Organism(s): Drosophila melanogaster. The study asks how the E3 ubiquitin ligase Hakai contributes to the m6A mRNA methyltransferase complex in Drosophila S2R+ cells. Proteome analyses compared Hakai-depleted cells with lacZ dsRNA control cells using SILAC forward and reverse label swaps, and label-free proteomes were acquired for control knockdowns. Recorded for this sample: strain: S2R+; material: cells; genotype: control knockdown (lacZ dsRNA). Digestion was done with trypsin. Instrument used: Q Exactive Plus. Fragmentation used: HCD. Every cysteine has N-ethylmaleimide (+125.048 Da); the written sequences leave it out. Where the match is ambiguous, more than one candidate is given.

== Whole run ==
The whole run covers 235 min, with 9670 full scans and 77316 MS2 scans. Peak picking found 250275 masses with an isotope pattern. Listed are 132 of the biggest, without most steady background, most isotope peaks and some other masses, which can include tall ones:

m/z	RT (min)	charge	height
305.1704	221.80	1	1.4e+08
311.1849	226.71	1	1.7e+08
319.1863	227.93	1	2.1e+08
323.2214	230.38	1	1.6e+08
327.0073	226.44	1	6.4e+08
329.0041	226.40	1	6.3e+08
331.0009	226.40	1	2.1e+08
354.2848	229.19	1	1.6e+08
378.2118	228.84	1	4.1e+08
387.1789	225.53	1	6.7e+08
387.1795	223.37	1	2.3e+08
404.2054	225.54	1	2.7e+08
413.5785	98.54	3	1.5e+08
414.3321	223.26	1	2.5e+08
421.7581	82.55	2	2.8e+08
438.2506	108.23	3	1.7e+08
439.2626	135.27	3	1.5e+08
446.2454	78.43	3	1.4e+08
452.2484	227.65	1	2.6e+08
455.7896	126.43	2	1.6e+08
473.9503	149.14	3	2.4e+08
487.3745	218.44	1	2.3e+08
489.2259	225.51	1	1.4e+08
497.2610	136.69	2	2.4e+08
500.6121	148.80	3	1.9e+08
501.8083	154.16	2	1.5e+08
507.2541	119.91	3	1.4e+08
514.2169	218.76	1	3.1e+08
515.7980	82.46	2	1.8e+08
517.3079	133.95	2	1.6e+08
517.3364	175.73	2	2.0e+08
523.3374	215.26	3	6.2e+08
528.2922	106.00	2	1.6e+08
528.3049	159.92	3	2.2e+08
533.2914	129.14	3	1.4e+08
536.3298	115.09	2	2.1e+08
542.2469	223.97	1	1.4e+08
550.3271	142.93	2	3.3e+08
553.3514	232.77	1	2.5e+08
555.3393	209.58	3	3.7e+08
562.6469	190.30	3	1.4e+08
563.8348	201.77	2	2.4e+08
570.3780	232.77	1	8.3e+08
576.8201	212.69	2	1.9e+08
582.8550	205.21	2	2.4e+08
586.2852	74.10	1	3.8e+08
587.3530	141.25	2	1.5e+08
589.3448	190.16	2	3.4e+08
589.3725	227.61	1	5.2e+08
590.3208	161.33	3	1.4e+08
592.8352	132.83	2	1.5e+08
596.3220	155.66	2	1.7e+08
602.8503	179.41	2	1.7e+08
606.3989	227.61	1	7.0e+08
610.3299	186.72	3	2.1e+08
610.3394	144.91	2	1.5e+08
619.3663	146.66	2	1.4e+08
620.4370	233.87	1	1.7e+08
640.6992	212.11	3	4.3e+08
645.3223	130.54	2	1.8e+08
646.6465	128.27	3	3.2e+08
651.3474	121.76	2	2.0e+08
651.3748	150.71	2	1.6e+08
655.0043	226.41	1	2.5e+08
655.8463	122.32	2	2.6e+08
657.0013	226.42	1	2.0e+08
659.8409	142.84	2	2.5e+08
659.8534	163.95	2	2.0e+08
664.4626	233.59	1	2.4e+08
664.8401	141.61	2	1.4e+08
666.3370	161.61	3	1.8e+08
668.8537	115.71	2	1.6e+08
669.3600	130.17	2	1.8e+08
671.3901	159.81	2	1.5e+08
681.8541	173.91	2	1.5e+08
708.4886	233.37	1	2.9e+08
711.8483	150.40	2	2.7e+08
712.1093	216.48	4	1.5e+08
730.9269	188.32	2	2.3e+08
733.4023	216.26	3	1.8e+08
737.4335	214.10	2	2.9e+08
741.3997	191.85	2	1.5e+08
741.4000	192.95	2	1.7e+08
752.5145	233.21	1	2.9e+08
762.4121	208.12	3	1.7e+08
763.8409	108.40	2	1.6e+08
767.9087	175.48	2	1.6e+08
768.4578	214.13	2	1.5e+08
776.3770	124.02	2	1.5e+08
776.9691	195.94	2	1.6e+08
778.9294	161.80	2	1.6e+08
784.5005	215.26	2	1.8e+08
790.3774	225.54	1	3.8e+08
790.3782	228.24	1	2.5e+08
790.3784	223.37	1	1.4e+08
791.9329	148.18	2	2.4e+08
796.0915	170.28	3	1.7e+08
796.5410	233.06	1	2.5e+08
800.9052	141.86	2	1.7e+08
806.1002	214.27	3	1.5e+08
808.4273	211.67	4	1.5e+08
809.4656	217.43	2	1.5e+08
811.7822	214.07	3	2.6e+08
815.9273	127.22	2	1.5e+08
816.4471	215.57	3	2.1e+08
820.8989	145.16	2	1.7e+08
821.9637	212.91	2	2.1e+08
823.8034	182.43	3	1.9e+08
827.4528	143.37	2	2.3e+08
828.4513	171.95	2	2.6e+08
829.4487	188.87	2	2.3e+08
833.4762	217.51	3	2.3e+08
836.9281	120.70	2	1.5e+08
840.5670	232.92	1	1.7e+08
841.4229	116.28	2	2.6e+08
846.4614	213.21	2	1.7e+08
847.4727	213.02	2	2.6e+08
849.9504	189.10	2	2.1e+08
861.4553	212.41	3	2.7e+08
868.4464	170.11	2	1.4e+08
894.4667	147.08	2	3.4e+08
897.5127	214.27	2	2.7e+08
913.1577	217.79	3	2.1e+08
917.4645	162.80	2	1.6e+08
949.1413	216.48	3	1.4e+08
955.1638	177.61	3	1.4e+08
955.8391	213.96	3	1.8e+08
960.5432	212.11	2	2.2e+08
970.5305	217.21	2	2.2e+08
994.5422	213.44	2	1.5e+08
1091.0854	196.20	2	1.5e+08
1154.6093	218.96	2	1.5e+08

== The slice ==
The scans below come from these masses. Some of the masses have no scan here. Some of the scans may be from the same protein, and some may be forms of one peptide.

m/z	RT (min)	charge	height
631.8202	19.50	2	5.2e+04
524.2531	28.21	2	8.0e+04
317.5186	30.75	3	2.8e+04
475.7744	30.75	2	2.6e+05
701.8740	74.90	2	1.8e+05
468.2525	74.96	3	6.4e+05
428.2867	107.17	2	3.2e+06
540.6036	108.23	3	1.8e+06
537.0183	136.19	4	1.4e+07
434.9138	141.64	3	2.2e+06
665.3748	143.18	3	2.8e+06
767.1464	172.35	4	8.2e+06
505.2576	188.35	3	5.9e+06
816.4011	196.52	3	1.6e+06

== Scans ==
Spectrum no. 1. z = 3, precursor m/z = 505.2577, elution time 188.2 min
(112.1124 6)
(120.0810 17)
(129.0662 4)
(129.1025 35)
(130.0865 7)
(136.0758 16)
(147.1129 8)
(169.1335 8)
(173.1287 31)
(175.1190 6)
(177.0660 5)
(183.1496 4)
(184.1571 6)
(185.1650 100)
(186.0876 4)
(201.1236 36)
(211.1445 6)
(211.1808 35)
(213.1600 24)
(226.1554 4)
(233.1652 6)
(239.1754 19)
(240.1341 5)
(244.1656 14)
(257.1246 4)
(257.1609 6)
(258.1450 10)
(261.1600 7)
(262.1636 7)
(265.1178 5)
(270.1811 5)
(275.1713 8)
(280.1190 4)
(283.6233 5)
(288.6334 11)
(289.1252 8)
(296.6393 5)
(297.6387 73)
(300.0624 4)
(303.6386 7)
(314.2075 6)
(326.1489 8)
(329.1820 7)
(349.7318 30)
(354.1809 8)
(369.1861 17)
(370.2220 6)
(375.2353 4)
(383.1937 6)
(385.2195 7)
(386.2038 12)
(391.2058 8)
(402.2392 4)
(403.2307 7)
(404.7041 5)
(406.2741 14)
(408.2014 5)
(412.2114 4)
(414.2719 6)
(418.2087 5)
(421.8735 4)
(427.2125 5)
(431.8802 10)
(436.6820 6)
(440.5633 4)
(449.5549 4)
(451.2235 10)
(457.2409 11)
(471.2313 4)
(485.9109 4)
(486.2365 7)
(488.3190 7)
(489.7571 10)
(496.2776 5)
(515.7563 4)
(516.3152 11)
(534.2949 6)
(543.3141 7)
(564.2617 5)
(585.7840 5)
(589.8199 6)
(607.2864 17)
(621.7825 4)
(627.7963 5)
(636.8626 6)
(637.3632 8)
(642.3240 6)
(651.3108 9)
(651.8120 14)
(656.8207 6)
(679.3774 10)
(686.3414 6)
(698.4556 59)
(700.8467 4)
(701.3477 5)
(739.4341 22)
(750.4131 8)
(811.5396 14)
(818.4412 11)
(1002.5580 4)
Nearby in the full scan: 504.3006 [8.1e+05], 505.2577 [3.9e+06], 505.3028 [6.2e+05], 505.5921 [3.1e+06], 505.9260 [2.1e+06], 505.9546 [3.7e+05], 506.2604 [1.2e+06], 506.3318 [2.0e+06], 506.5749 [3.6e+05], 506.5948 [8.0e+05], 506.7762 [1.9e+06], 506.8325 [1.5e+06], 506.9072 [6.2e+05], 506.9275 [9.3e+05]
Leading candidate: no peptide assigned

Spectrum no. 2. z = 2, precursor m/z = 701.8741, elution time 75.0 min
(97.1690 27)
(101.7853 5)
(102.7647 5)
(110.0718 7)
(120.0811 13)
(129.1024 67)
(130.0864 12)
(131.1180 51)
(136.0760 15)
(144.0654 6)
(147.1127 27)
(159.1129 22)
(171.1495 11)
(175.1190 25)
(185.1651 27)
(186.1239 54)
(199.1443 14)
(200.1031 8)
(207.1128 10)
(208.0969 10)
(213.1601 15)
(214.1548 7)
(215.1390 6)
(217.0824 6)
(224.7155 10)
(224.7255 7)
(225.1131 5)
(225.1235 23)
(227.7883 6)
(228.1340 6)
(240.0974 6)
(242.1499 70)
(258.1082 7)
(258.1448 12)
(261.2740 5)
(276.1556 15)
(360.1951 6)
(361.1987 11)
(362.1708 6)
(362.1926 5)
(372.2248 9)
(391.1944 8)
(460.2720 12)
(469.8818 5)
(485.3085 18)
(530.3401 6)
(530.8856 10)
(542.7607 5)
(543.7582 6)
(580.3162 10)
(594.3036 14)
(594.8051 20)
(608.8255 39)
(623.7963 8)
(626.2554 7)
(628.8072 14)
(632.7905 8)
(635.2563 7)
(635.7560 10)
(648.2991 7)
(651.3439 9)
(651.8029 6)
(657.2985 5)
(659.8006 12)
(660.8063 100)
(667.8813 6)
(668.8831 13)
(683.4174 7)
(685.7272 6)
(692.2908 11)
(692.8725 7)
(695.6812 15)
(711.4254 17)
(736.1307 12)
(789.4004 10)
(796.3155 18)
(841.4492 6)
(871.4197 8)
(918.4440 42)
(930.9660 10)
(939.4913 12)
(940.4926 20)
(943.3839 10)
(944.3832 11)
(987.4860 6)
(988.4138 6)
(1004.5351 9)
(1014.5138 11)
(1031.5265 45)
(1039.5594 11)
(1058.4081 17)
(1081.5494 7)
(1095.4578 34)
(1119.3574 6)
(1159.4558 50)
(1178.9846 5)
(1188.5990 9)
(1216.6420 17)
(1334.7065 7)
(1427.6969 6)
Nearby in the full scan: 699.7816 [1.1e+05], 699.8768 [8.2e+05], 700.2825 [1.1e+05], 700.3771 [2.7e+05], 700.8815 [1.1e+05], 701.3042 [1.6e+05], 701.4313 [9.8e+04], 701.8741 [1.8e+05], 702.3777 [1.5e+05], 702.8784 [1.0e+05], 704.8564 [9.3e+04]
Leading candidate: SVGKIEEAEAIEK
Confidence: 99%
Protein: EG:EG0003.2 protein (Fbgn0014870;psi protein) (Psi, O96828)
Peak identities:
129.1024,y1-H2O
130.0864,y1-NH3
147.1127,y1
159.1129,a2
258.1448,y2-H2O
276.1556,y2
372.2248,b4
460.2720,y4
485.3085,b5
580.3162,y10++
608.8255,y11++
692.8725,prec-H2O++
789.4004,y7
918.4440,y8
1014.5138,b10
1031.5265,y9
1216.6420,y11
Looks chimeric with: LQTDFEEM[Oxidation]SER/2 at m/z 700.80, with y1 175.1190, b2 242.1499, y3 391.1944, y6 796.3155, y7 943.3839, y8 1058.4081, y9 1159.4558

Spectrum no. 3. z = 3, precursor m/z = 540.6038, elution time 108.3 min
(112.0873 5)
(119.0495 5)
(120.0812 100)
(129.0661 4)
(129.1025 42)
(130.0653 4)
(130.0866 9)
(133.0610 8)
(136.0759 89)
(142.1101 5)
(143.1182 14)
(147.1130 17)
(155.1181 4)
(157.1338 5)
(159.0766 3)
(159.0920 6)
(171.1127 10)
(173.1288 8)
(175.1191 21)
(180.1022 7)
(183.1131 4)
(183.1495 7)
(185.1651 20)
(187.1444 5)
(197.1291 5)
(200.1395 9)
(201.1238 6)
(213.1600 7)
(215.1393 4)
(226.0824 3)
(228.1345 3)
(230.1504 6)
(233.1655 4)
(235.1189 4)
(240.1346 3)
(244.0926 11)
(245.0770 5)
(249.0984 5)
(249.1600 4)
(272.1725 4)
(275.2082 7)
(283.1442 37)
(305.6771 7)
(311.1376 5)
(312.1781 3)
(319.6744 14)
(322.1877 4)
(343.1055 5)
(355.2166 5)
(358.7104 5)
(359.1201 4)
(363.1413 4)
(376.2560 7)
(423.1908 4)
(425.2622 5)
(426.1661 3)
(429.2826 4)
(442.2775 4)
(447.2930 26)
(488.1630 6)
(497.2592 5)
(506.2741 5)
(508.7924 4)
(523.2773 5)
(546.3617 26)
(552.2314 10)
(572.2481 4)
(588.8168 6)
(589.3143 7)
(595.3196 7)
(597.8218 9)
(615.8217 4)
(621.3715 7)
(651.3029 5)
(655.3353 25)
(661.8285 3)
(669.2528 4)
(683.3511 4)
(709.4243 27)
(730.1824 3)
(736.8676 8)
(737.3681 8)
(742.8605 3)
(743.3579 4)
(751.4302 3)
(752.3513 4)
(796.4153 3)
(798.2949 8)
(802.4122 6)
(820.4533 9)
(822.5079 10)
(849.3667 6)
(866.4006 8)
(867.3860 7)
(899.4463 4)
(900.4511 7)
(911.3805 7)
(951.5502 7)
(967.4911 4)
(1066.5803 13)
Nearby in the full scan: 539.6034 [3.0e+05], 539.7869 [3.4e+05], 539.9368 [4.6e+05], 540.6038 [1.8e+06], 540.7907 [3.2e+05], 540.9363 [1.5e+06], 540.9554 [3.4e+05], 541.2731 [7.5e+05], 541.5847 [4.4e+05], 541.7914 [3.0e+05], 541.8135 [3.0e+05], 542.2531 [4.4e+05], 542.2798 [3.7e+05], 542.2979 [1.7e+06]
Leading candidate: FYDQDELYVATKK
Confidence: 99%
Protein: Deubiquitinating apoptotic inhibitor, isoform A (DUBAI, Q7JQI1)
Peak identities:
120.0812,immonium F
129.1025,y1-H2O
130.0866,y1-NH3
136.0759,immonium Y
143.1182,internal-VA-CO
147.1130,y1
171.1127,internal-VA
230.1504,internal-TK
244.0926,internal-DQ
245.0770,internal-DE
275.2082,y2
283.1442,a2
311.1376,b2
355.2166,y6++
359.1201,internal-DQD
376.2560,y3
426.1661,b3
429.2826,y4-H2O
447.2930,y4
488.1630,internal-DQDE
546.3617,y5
588.8168,y10-H2O++
589.3143,y10-NH3++
597.8218,y10++
655.3353,y11++
669.2528,b5
709.4243,y6
736.8676,y12++
737.3681,y12++ 13C
798.2949,b6
822.5079,y7
911.3805,b7
951.5502,y8
1066.5803,y9

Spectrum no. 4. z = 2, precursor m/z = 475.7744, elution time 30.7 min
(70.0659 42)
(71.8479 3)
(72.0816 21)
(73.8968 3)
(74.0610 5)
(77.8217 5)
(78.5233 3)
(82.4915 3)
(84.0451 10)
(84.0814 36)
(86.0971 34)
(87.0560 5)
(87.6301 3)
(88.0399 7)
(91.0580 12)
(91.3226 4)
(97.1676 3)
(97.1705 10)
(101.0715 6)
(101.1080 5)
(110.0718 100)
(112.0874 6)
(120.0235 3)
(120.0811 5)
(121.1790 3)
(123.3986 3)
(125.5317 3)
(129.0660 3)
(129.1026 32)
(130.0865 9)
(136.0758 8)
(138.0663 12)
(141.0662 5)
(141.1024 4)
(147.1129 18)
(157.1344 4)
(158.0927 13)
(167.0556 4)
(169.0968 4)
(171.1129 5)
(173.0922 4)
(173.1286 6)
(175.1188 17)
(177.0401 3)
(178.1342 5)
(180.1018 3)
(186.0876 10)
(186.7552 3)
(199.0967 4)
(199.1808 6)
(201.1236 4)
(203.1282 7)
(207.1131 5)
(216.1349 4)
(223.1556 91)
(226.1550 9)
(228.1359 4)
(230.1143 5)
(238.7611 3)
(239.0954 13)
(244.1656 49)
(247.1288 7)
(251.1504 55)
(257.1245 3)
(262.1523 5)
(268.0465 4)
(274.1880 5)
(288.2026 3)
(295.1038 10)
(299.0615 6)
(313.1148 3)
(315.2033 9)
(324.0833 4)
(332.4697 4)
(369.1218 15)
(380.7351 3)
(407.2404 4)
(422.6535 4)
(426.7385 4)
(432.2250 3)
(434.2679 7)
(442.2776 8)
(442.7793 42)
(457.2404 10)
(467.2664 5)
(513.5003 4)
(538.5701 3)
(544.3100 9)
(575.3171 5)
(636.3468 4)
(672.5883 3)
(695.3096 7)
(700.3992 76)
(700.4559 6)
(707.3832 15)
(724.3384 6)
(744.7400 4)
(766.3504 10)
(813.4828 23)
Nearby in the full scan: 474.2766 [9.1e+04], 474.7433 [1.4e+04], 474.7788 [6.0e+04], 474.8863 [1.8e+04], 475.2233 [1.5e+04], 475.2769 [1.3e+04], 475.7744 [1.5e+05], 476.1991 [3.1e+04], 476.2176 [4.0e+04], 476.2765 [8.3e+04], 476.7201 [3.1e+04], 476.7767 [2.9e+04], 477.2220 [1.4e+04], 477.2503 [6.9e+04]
Leading candidate: HIGVTQAPK
Confidence: 99%
Protein: Deubiquitinating apoptotic inhibitor, isoform A (DUBAI, Q7JQI1)
Peak identities:
70.0659,immonium P
72.0816,immonium V
74.0610,immonium T
84.0451,immonium Q-NH3
84.0814,immonium K-NH3
86.0971,immonium L/I
101.0715,immonium Q
101.1080,immonium K
110.0718,immonium H
129.1026,y1-H2O
130.0865,y1-NH3
141.1024,internal-AP-CO
147.1129,y1
169.0968,internal-AP
171.1129,internal-IG
173.1286,internal-VT-CO
201.1236,internal-VT
223.1556,a2
226.1550,y2-H2O
230.1143,internal-TQ
244.1656,y2
251.1504,b2
315.2033,y3
407.2404,b4
467.2664,prec-NH3++
544.3100,y5
636.3468,b6
700.3992,y7
707.3832,b7
813.4828,y8

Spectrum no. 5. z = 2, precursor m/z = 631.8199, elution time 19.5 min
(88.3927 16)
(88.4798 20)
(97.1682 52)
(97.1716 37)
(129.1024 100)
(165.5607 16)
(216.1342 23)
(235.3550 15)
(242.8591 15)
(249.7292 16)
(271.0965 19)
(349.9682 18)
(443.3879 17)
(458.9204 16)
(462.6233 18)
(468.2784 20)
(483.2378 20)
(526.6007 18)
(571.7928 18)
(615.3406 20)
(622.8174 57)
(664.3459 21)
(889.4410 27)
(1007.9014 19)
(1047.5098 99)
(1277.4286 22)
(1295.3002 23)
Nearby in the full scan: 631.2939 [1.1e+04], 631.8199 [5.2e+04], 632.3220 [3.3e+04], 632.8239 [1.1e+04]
Leading candidate: SKGTTDQVEAAR
Confidence: 60%
Protein: EG:EG0003.2 protein (Fbgn0014870;psi protein) (Psi, O96828), if the peptide is right
Peak identities:
216.1342,b2
622.8174,prec-H2O++
889.4410,y8
1047.5098,y10

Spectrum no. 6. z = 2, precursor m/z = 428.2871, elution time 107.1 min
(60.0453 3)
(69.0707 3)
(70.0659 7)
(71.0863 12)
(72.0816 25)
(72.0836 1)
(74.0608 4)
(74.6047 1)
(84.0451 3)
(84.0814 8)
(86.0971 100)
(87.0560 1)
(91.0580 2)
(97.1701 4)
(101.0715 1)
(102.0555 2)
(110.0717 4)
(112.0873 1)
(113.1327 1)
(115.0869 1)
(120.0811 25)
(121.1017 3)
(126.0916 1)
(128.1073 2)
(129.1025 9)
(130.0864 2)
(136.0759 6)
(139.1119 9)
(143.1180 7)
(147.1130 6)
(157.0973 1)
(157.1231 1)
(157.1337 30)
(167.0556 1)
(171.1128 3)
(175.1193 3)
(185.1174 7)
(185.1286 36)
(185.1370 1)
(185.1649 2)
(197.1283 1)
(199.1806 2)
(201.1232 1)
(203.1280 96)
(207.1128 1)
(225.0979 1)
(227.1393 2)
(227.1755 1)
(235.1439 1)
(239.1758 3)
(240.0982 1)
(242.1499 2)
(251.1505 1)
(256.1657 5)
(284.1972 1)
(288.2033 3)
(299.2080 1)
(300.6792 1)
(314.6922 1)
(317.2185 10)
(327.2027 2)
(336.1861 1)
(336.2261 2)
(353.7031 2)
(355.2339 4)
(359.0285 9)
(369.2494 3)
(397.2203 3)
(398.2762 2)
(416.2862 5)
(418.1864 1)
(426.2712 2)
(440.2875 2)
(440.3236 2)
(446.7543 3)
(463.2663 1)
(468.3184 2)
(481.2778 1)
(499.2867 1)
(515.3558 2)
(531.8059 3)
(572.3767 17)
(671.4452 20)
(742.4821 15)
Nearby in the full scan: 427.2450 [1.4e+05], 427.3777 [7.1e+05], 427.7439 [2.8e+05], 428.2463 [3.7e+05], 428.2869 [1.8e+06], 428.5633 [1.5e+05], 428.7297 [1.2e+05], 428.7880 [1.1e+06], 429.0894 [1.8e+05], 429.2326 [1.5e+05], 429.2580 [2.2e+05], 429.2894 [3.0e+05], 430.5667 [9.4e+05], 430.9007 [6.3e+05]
Leading candidate: IAVGVVIGK
Confidence: 99%
Protein: EG:EG0003.2 protein (Fbgn0014870;psi protein) (Psi, O96828)
Peak identities:
72.0816,immonium V
84.0814,immonium K-NH3
86.0971,immonium L/I
129.1025,y1-H2O
130.0864,y1-NH3
143.1180,internal-AV-CO
147.1130,y1
157.0973,internal-VG
157.1337,a2
171.1128,internal-AV
185.1286,b2
256.1657,internal-VGV
284.1972,b3
299.2080,y3-H2O
317.2185,y3
327.2027,internal-AVGV
336.2261,y7++
355.2339,internal-VGVV
369.2494,internal-GVVI
398.2762,y4-H2O
416.2862,y4
440.2875,b5
515.3558,y5
572.3767,y6
671.4452,y7
742.4821,y8

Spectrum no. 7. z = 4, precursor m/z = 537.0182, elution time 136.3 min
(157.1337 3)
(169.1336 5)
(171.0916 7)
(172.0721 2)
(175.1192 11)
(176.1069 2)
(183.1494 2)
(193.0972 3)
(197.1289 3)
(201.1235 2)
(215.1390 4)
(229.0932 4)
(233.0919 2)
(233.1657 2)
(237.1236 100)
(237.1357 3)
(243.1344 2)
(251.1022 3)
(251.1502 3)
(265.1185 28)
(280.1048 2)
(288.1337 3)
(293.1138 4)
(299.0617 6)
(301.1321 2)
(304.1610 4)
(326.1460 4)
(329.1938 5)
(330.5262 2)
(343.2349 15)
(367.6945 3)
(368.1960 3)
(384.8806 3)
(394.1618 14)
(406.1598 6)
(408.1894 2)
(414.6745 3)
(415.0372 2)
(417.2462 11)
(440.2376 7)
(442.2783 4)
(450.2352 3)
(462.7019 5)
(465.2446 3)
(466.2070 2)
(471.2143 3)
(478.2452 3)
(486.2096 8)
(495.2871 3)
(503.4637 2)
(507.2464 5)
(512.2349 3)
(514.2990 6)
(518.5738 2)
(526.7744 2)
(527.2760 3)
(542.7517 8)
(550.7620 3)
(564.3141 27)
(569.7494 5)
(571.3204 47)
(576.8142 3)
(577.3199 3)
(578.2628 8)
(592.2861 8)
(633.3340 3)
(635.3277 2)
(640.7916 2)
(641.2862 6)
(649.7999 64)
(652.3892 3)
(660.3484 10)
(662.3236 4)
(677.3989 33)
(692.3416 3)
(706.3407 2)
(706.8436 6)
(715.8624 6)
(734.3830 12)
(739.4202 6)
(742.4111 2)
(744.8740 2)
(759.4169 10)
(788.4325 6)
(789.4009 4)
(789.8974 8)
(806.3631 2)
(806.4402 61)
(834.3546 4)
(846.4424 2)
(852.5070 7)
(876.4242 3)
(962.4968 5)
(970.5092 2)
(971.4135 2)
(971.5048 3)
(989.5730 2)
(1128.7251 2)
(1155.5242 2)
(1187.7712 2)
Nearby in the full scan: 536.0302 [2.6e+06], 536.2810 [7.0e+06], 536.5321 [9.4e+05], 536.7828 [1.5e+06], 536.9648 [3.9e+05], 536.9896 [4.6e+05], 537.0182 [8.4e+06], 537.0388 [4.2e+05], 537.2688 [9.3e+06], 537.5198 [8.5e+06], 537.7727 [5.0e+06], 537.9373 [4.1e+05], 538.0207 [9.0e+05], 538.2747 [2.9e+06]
Leading candidate: none found
Seems to contain ions of: TYELFLER/2 at m/z 535.78, with y1 175.1192, b2 265.1185, y2 304.1610, b3 394.1618, y3 417.2462, b4 507.2464, y4 564.3141, y5 677.3989, y6 806.4402

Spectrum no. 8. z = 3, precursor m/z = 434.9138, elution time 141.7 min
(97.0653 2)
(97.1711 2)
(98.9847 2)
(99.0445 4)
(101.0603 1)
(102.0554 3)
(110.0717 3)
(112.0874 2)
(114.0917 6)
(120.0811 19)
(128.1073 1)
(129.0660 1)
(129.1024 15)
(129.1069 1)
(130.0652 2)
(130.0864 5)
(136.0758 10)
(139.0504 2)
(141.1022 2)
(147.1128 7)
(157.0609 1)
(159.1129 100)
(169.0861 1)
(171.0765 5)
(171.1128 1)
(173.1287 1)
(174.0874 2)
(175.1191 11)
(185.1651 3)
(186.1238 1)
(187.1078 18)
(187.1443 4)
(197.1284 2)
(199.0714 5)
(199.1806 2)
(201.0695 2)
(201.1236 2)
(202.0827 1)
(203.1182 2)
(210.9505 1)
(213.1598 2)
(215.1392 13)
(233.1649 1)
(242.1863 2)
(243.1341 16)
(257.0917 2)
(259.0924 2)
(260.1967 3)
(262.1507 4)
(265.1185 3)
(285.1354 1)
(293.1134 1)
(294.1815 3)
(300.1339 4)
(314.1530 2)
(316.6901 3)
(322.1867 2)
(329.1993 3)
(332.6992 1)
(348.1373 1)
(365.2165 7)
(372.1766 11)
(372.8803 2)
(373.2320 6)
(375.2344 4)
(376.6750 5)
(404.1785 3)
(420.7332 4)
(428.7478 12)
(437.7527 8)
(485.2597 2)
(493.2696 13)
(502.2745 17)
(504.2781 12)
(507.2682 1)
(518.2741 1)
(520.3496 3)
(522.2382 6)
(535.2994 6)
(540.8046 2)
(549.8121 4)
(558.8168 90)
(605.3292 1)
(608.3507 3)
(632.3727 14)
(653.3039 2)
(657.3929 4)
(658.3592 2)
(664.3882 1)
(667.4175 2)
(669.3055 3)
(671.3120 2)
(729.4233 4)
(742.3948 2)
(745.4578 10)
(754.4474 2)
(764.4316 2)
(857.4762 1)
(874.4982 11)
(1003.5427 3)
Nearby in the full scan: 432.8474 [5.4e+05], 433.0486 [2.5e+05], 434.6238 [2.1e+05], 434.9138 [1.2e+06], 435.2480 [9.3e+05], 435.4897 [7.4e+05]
Leading candidate: SVLEELKEISR
Confidence: 99%
Protein: LD43047p (Dmel\CG14712, Q9VGL0)
Peak identities:
102.0554,immonium E
112.0874,immonium R-NH3
159.1129,a2
173.1287,internal-IS-CO
175.1191,y1
185.1651,internal-VL-CO
187.1078,b2
201.1236,internal-IS
213.1598,internal-VL
215.1392,internal-LE-CO
242.1863,internal-LK
243.1341,internal-LE
259.0924,internal-EE
262.1507,y2
316.6901,y5++
372.1766,internal-LEE
372.8803,y9+++
373.2320,y6++
375.2344,y3
428.7478,y7-H2O++
437.7527,y7++
485.2597,internal-LEEL
493.2696,y8-H2O++
502.2745,y8++
504.2781,y4
549.8121,y9-H2O++
558.8168,y9++
608.3507,y10++
632.3727,y5
745.4578,y6
857.4762,y7-NH3
874.4982,y7
1003.5427,y8

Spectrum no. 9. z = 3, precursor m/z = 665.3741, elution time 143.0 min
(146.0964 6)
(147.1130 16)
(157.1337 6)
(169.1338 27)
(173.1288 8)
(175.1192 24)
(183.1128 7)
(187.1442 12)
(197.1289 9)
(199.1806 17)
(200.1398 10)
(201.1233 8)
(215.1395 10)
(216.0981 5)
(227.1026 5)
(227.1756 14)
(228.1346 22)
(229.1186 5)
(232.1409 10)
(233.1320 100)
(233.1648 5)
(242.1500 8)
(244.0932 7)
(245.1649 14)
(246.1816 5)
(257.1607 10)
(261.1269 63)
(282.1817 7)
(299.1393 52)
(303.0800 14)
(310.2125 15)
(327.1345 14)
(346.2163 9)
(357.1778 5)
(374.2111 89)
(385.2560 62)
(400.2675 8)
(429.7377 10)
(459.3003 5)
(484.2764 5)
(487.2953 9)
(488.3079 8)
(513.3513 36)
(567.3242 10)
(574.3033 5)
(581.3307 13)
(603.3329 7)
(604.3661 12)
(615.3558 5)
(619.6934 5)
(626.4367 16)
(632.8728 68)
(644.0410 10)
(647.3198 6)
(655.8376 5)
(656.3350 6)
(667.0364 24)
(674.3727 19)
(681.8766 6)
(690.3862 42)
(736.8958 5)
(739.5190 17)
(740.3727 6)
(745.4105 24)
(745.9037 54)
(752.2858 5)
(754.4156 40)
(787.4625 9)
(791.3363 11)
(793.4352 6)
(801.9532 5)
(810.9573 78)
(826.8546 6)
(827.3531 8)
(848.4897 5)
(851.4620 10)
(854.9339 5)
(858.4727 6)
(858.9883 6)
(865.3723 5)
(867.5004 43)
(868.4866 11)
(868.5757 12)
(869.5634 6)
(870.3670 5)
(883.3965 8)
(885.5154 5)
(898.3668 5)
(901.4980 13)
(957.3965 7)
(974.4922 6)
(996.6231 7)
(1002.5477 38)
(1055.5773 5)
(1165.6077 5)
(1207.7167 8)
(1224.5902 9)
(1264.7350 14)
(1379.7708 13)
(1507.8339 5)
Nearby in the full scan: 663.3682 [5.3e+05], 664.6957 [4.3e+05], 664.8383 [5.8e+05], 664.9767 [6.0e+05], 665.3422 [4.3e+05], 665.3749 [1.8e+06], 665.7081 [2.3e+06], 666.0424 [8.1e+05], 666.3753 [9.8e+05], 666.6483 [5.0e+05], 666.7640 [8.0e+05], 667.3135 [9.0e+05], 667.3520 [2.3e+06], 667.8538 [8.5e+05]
Leading candidate: M[Oxidation]IIIQDGPNQELIKPLR
Confidence: 99%
Protein: EG:EG0003.2 protein (Fbgn0014870;psi protein) (Psi, O96828)
Peak identities:
175.1192,y1
197.1289,b2-CH4SO
199.1806,internal-II-CO
216.0981,internal-QD-CO
227.1756,internal-II
233.1320,a2
242.1500,internal-IQ
244.0932,internal-QD
261.1269,b2
310.2125,b3-CH4SO
346.2163,a3
357.1778,internal-IQD
374.2111,b3
385.2560,y3
459.3003,a4
484.2764,internal-QELI
487.2953,b4
513.3513,y4
604.3661,y10++
615.3558,b5
626.4367,y5
632.8728,y11++
644.0410,prec-CH4SO+++
681.8766,y12-NH3++
690.3862,y12++
739.5190,y6
745.4105,y13-H2O++
745.9037,y13-NH3++
754.4156,y13++
801.9532,y14-H2O++
810.9573,y14++
858.9883,y15-NH3++
867.5004,y15++
901.4980,b16-H2O++
996.6231,y8
1207.7167,y10
1264.7350,y11
1379.7708,y12
1507.8339,y13

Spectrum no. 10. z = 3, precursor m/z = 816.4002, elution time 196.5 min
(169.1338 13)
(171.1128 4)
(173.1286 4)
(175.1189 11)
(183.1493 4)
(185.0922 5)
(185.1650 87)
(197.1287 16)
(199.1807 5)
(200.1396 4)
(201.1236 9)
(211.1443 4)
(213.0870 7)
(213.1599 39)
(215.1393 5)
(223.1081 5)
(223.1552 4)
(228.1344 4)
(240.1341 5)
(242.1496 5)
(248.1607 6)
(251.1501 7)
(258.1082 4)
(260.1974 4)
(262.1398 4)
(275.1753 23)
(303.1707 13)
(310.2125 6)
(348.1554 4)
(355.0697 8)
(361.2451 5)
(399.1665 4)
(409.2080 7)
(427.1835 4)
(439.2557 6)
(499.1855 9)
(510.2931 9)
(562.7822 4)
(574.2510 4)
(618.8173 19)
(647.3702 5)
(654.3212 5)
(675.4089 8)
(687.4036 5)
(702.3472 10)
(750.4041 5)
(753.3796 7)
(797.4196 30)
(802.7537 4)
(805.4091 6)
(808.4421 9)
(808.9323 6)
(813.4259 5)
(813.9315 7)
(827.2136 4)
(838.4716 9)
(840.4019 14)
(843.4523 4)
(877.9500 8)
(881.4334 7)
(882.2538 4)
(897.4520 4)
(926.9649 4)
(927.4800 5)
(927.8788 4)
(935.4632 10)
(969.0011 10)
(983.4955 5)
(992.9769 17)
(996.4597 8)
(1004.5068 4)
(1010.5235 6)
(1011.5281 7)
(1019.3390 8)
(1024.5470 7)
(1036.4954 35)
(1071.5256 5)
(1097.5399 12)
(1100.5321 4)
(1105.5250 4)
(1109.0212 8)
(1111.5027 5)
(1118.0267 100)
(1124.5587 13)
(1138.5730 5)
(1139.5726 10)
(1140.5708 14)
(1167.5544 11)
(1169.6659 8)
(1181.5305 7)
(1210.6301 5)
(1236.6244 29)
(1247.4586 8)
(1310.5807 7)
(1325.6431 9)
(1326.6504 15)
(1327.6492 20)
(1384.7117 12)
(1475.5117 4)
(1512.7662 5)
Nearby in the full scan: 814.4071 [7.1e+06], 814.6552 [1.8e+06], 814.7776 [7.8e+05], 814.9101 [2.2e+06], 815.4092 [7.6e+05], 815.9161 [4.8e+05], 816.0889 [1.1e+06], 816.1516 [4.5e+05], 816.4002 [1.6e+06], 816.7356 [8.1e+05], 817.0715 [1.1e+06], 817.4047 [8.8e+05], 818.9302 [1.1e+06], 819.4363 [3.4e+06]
Leading candidate: IVYSDDELQFIKDQGSSLFDK
Confidence: 99%
Protein: WD repeat domain 62, isoform G (Wdr62, M9PB01)
Peak identities:
185.1650,a2
213.1599,b2
262.1398,y2
409.2080,y3
562.7822,y10++
753.3796,y7
813.4259,y14++
813.9315,y14++ 13C
877.9500,y15++
881.4334,y8
935.4632,y16++
992.9769,y17++
996.4597,y9
1036.4954,y18++
1109.0212,y19-H2O++
1118.0267,y19++
1124.5587,y10
1167.5544,y20++
1384.7117,y12
1512.7662,y13

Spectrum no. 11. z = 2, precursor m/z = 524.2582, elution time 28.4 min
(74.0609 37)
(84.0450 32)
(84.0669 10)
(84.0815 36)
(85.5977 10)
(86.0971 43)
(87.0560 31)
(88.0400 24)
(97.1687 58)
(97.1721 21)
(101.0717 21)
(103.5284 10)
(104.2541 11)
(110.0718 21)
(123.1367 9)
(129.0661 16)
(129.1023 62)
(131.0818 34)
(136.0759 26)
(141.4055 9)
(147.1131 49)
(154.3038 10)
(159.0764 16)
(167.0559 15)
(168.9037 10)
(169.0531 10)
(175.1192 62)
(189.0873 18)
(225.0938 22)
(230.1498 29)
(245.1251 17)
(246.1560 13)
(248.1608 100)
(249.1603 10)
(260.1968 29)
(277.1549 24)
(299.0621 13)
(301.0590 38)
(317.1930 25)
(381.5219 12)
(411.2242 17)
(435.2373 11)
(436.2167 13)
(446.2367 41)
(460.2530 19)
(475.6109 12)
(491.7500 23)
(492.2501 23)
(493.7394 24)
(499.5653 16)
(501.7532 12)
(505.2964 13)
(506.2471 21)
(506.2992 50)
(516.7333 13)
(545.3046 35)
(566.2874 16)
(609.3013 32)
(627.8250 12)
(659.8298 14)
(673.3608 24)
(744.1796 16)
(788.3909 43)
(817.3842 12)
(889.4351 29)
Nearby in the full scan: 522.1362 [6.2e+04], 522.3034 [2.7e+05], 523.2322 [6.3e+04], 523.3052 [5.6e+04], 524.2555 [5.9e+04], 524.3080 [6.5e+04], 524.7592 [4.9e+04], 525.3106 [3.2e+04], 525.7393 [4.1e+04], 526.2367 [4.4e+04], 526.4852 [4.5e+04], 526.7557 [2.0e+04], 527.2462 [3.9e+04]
Leading candidate: GTTDQVEAAR
Confidence: 99%
Protein: EG:EG0003.2 protein (Fbgn0014870;psi protein) (Psi, O96828)
Peak identities:
74.0609,immonium T
84.0450,immonium E-H2O
88.0400,immonium D
101.0717,immonium Q
131.0818,a2
159.0764,b2
175.1192,y1
246.1560,y2
317.1930,y3
436.2167,y8-H2O++
446.2367,y4
545.3046,y5
673.3608,y6
788.3909,y7
889.4351,y8

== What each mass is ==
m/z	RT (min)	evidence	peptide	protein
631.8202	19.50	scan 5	SKGTTDQVEAAR (uncertain)	Psi, if the peptide is right
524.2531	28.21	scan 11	GTTDQVEAAR	Psi
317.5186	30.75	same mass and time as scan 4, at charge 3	HIGVTQAPK	DUBAI
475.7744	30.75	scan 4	HIGVTQAPK	DUBAI
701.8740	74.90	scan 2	SVGKIEEAEAIEK	Psi
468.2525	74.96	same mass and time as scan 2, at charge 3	SVGKIEEAEAIEK	Psi
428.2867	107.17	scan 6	IAVGVVIGK	Psi
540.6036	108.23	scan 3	FYDQDELYVATKK	DUBAI
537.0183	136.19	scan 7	unassigned	-
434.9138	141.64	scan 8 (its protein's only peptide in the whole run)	SVLEELKEISR	LD43047p (Q9VGL0) (rests on one peptide)
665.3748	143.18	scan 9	M[Oxidation]IIIQDGPNQELIKPLR	Psi
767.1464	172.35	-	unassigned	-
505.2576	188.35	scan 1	unassigned	-
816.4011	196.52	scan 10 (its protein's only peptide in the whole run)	IVYSDDELQFIKDQGSSLFDK	Wdr62 (rests on one peptide)

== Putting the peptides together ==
- Scans 2, 6, 9 and 11: 4 peptides of EG:EG0003.2 protein (Fbgn0014870;psi protein) (Psi, O96828). These scans cover residues 258-274, 338-346, 488-497 and 673-685 of its 806 residues. Scan 5 may belong here too.
- Scans 3 and 4: 2 peptides of Deubiquitinating apoptotic inhibitor, isoform A (DUBAI, Q7JQI1). These scans cover residues 314-326 and 622-630 of its 852 residues.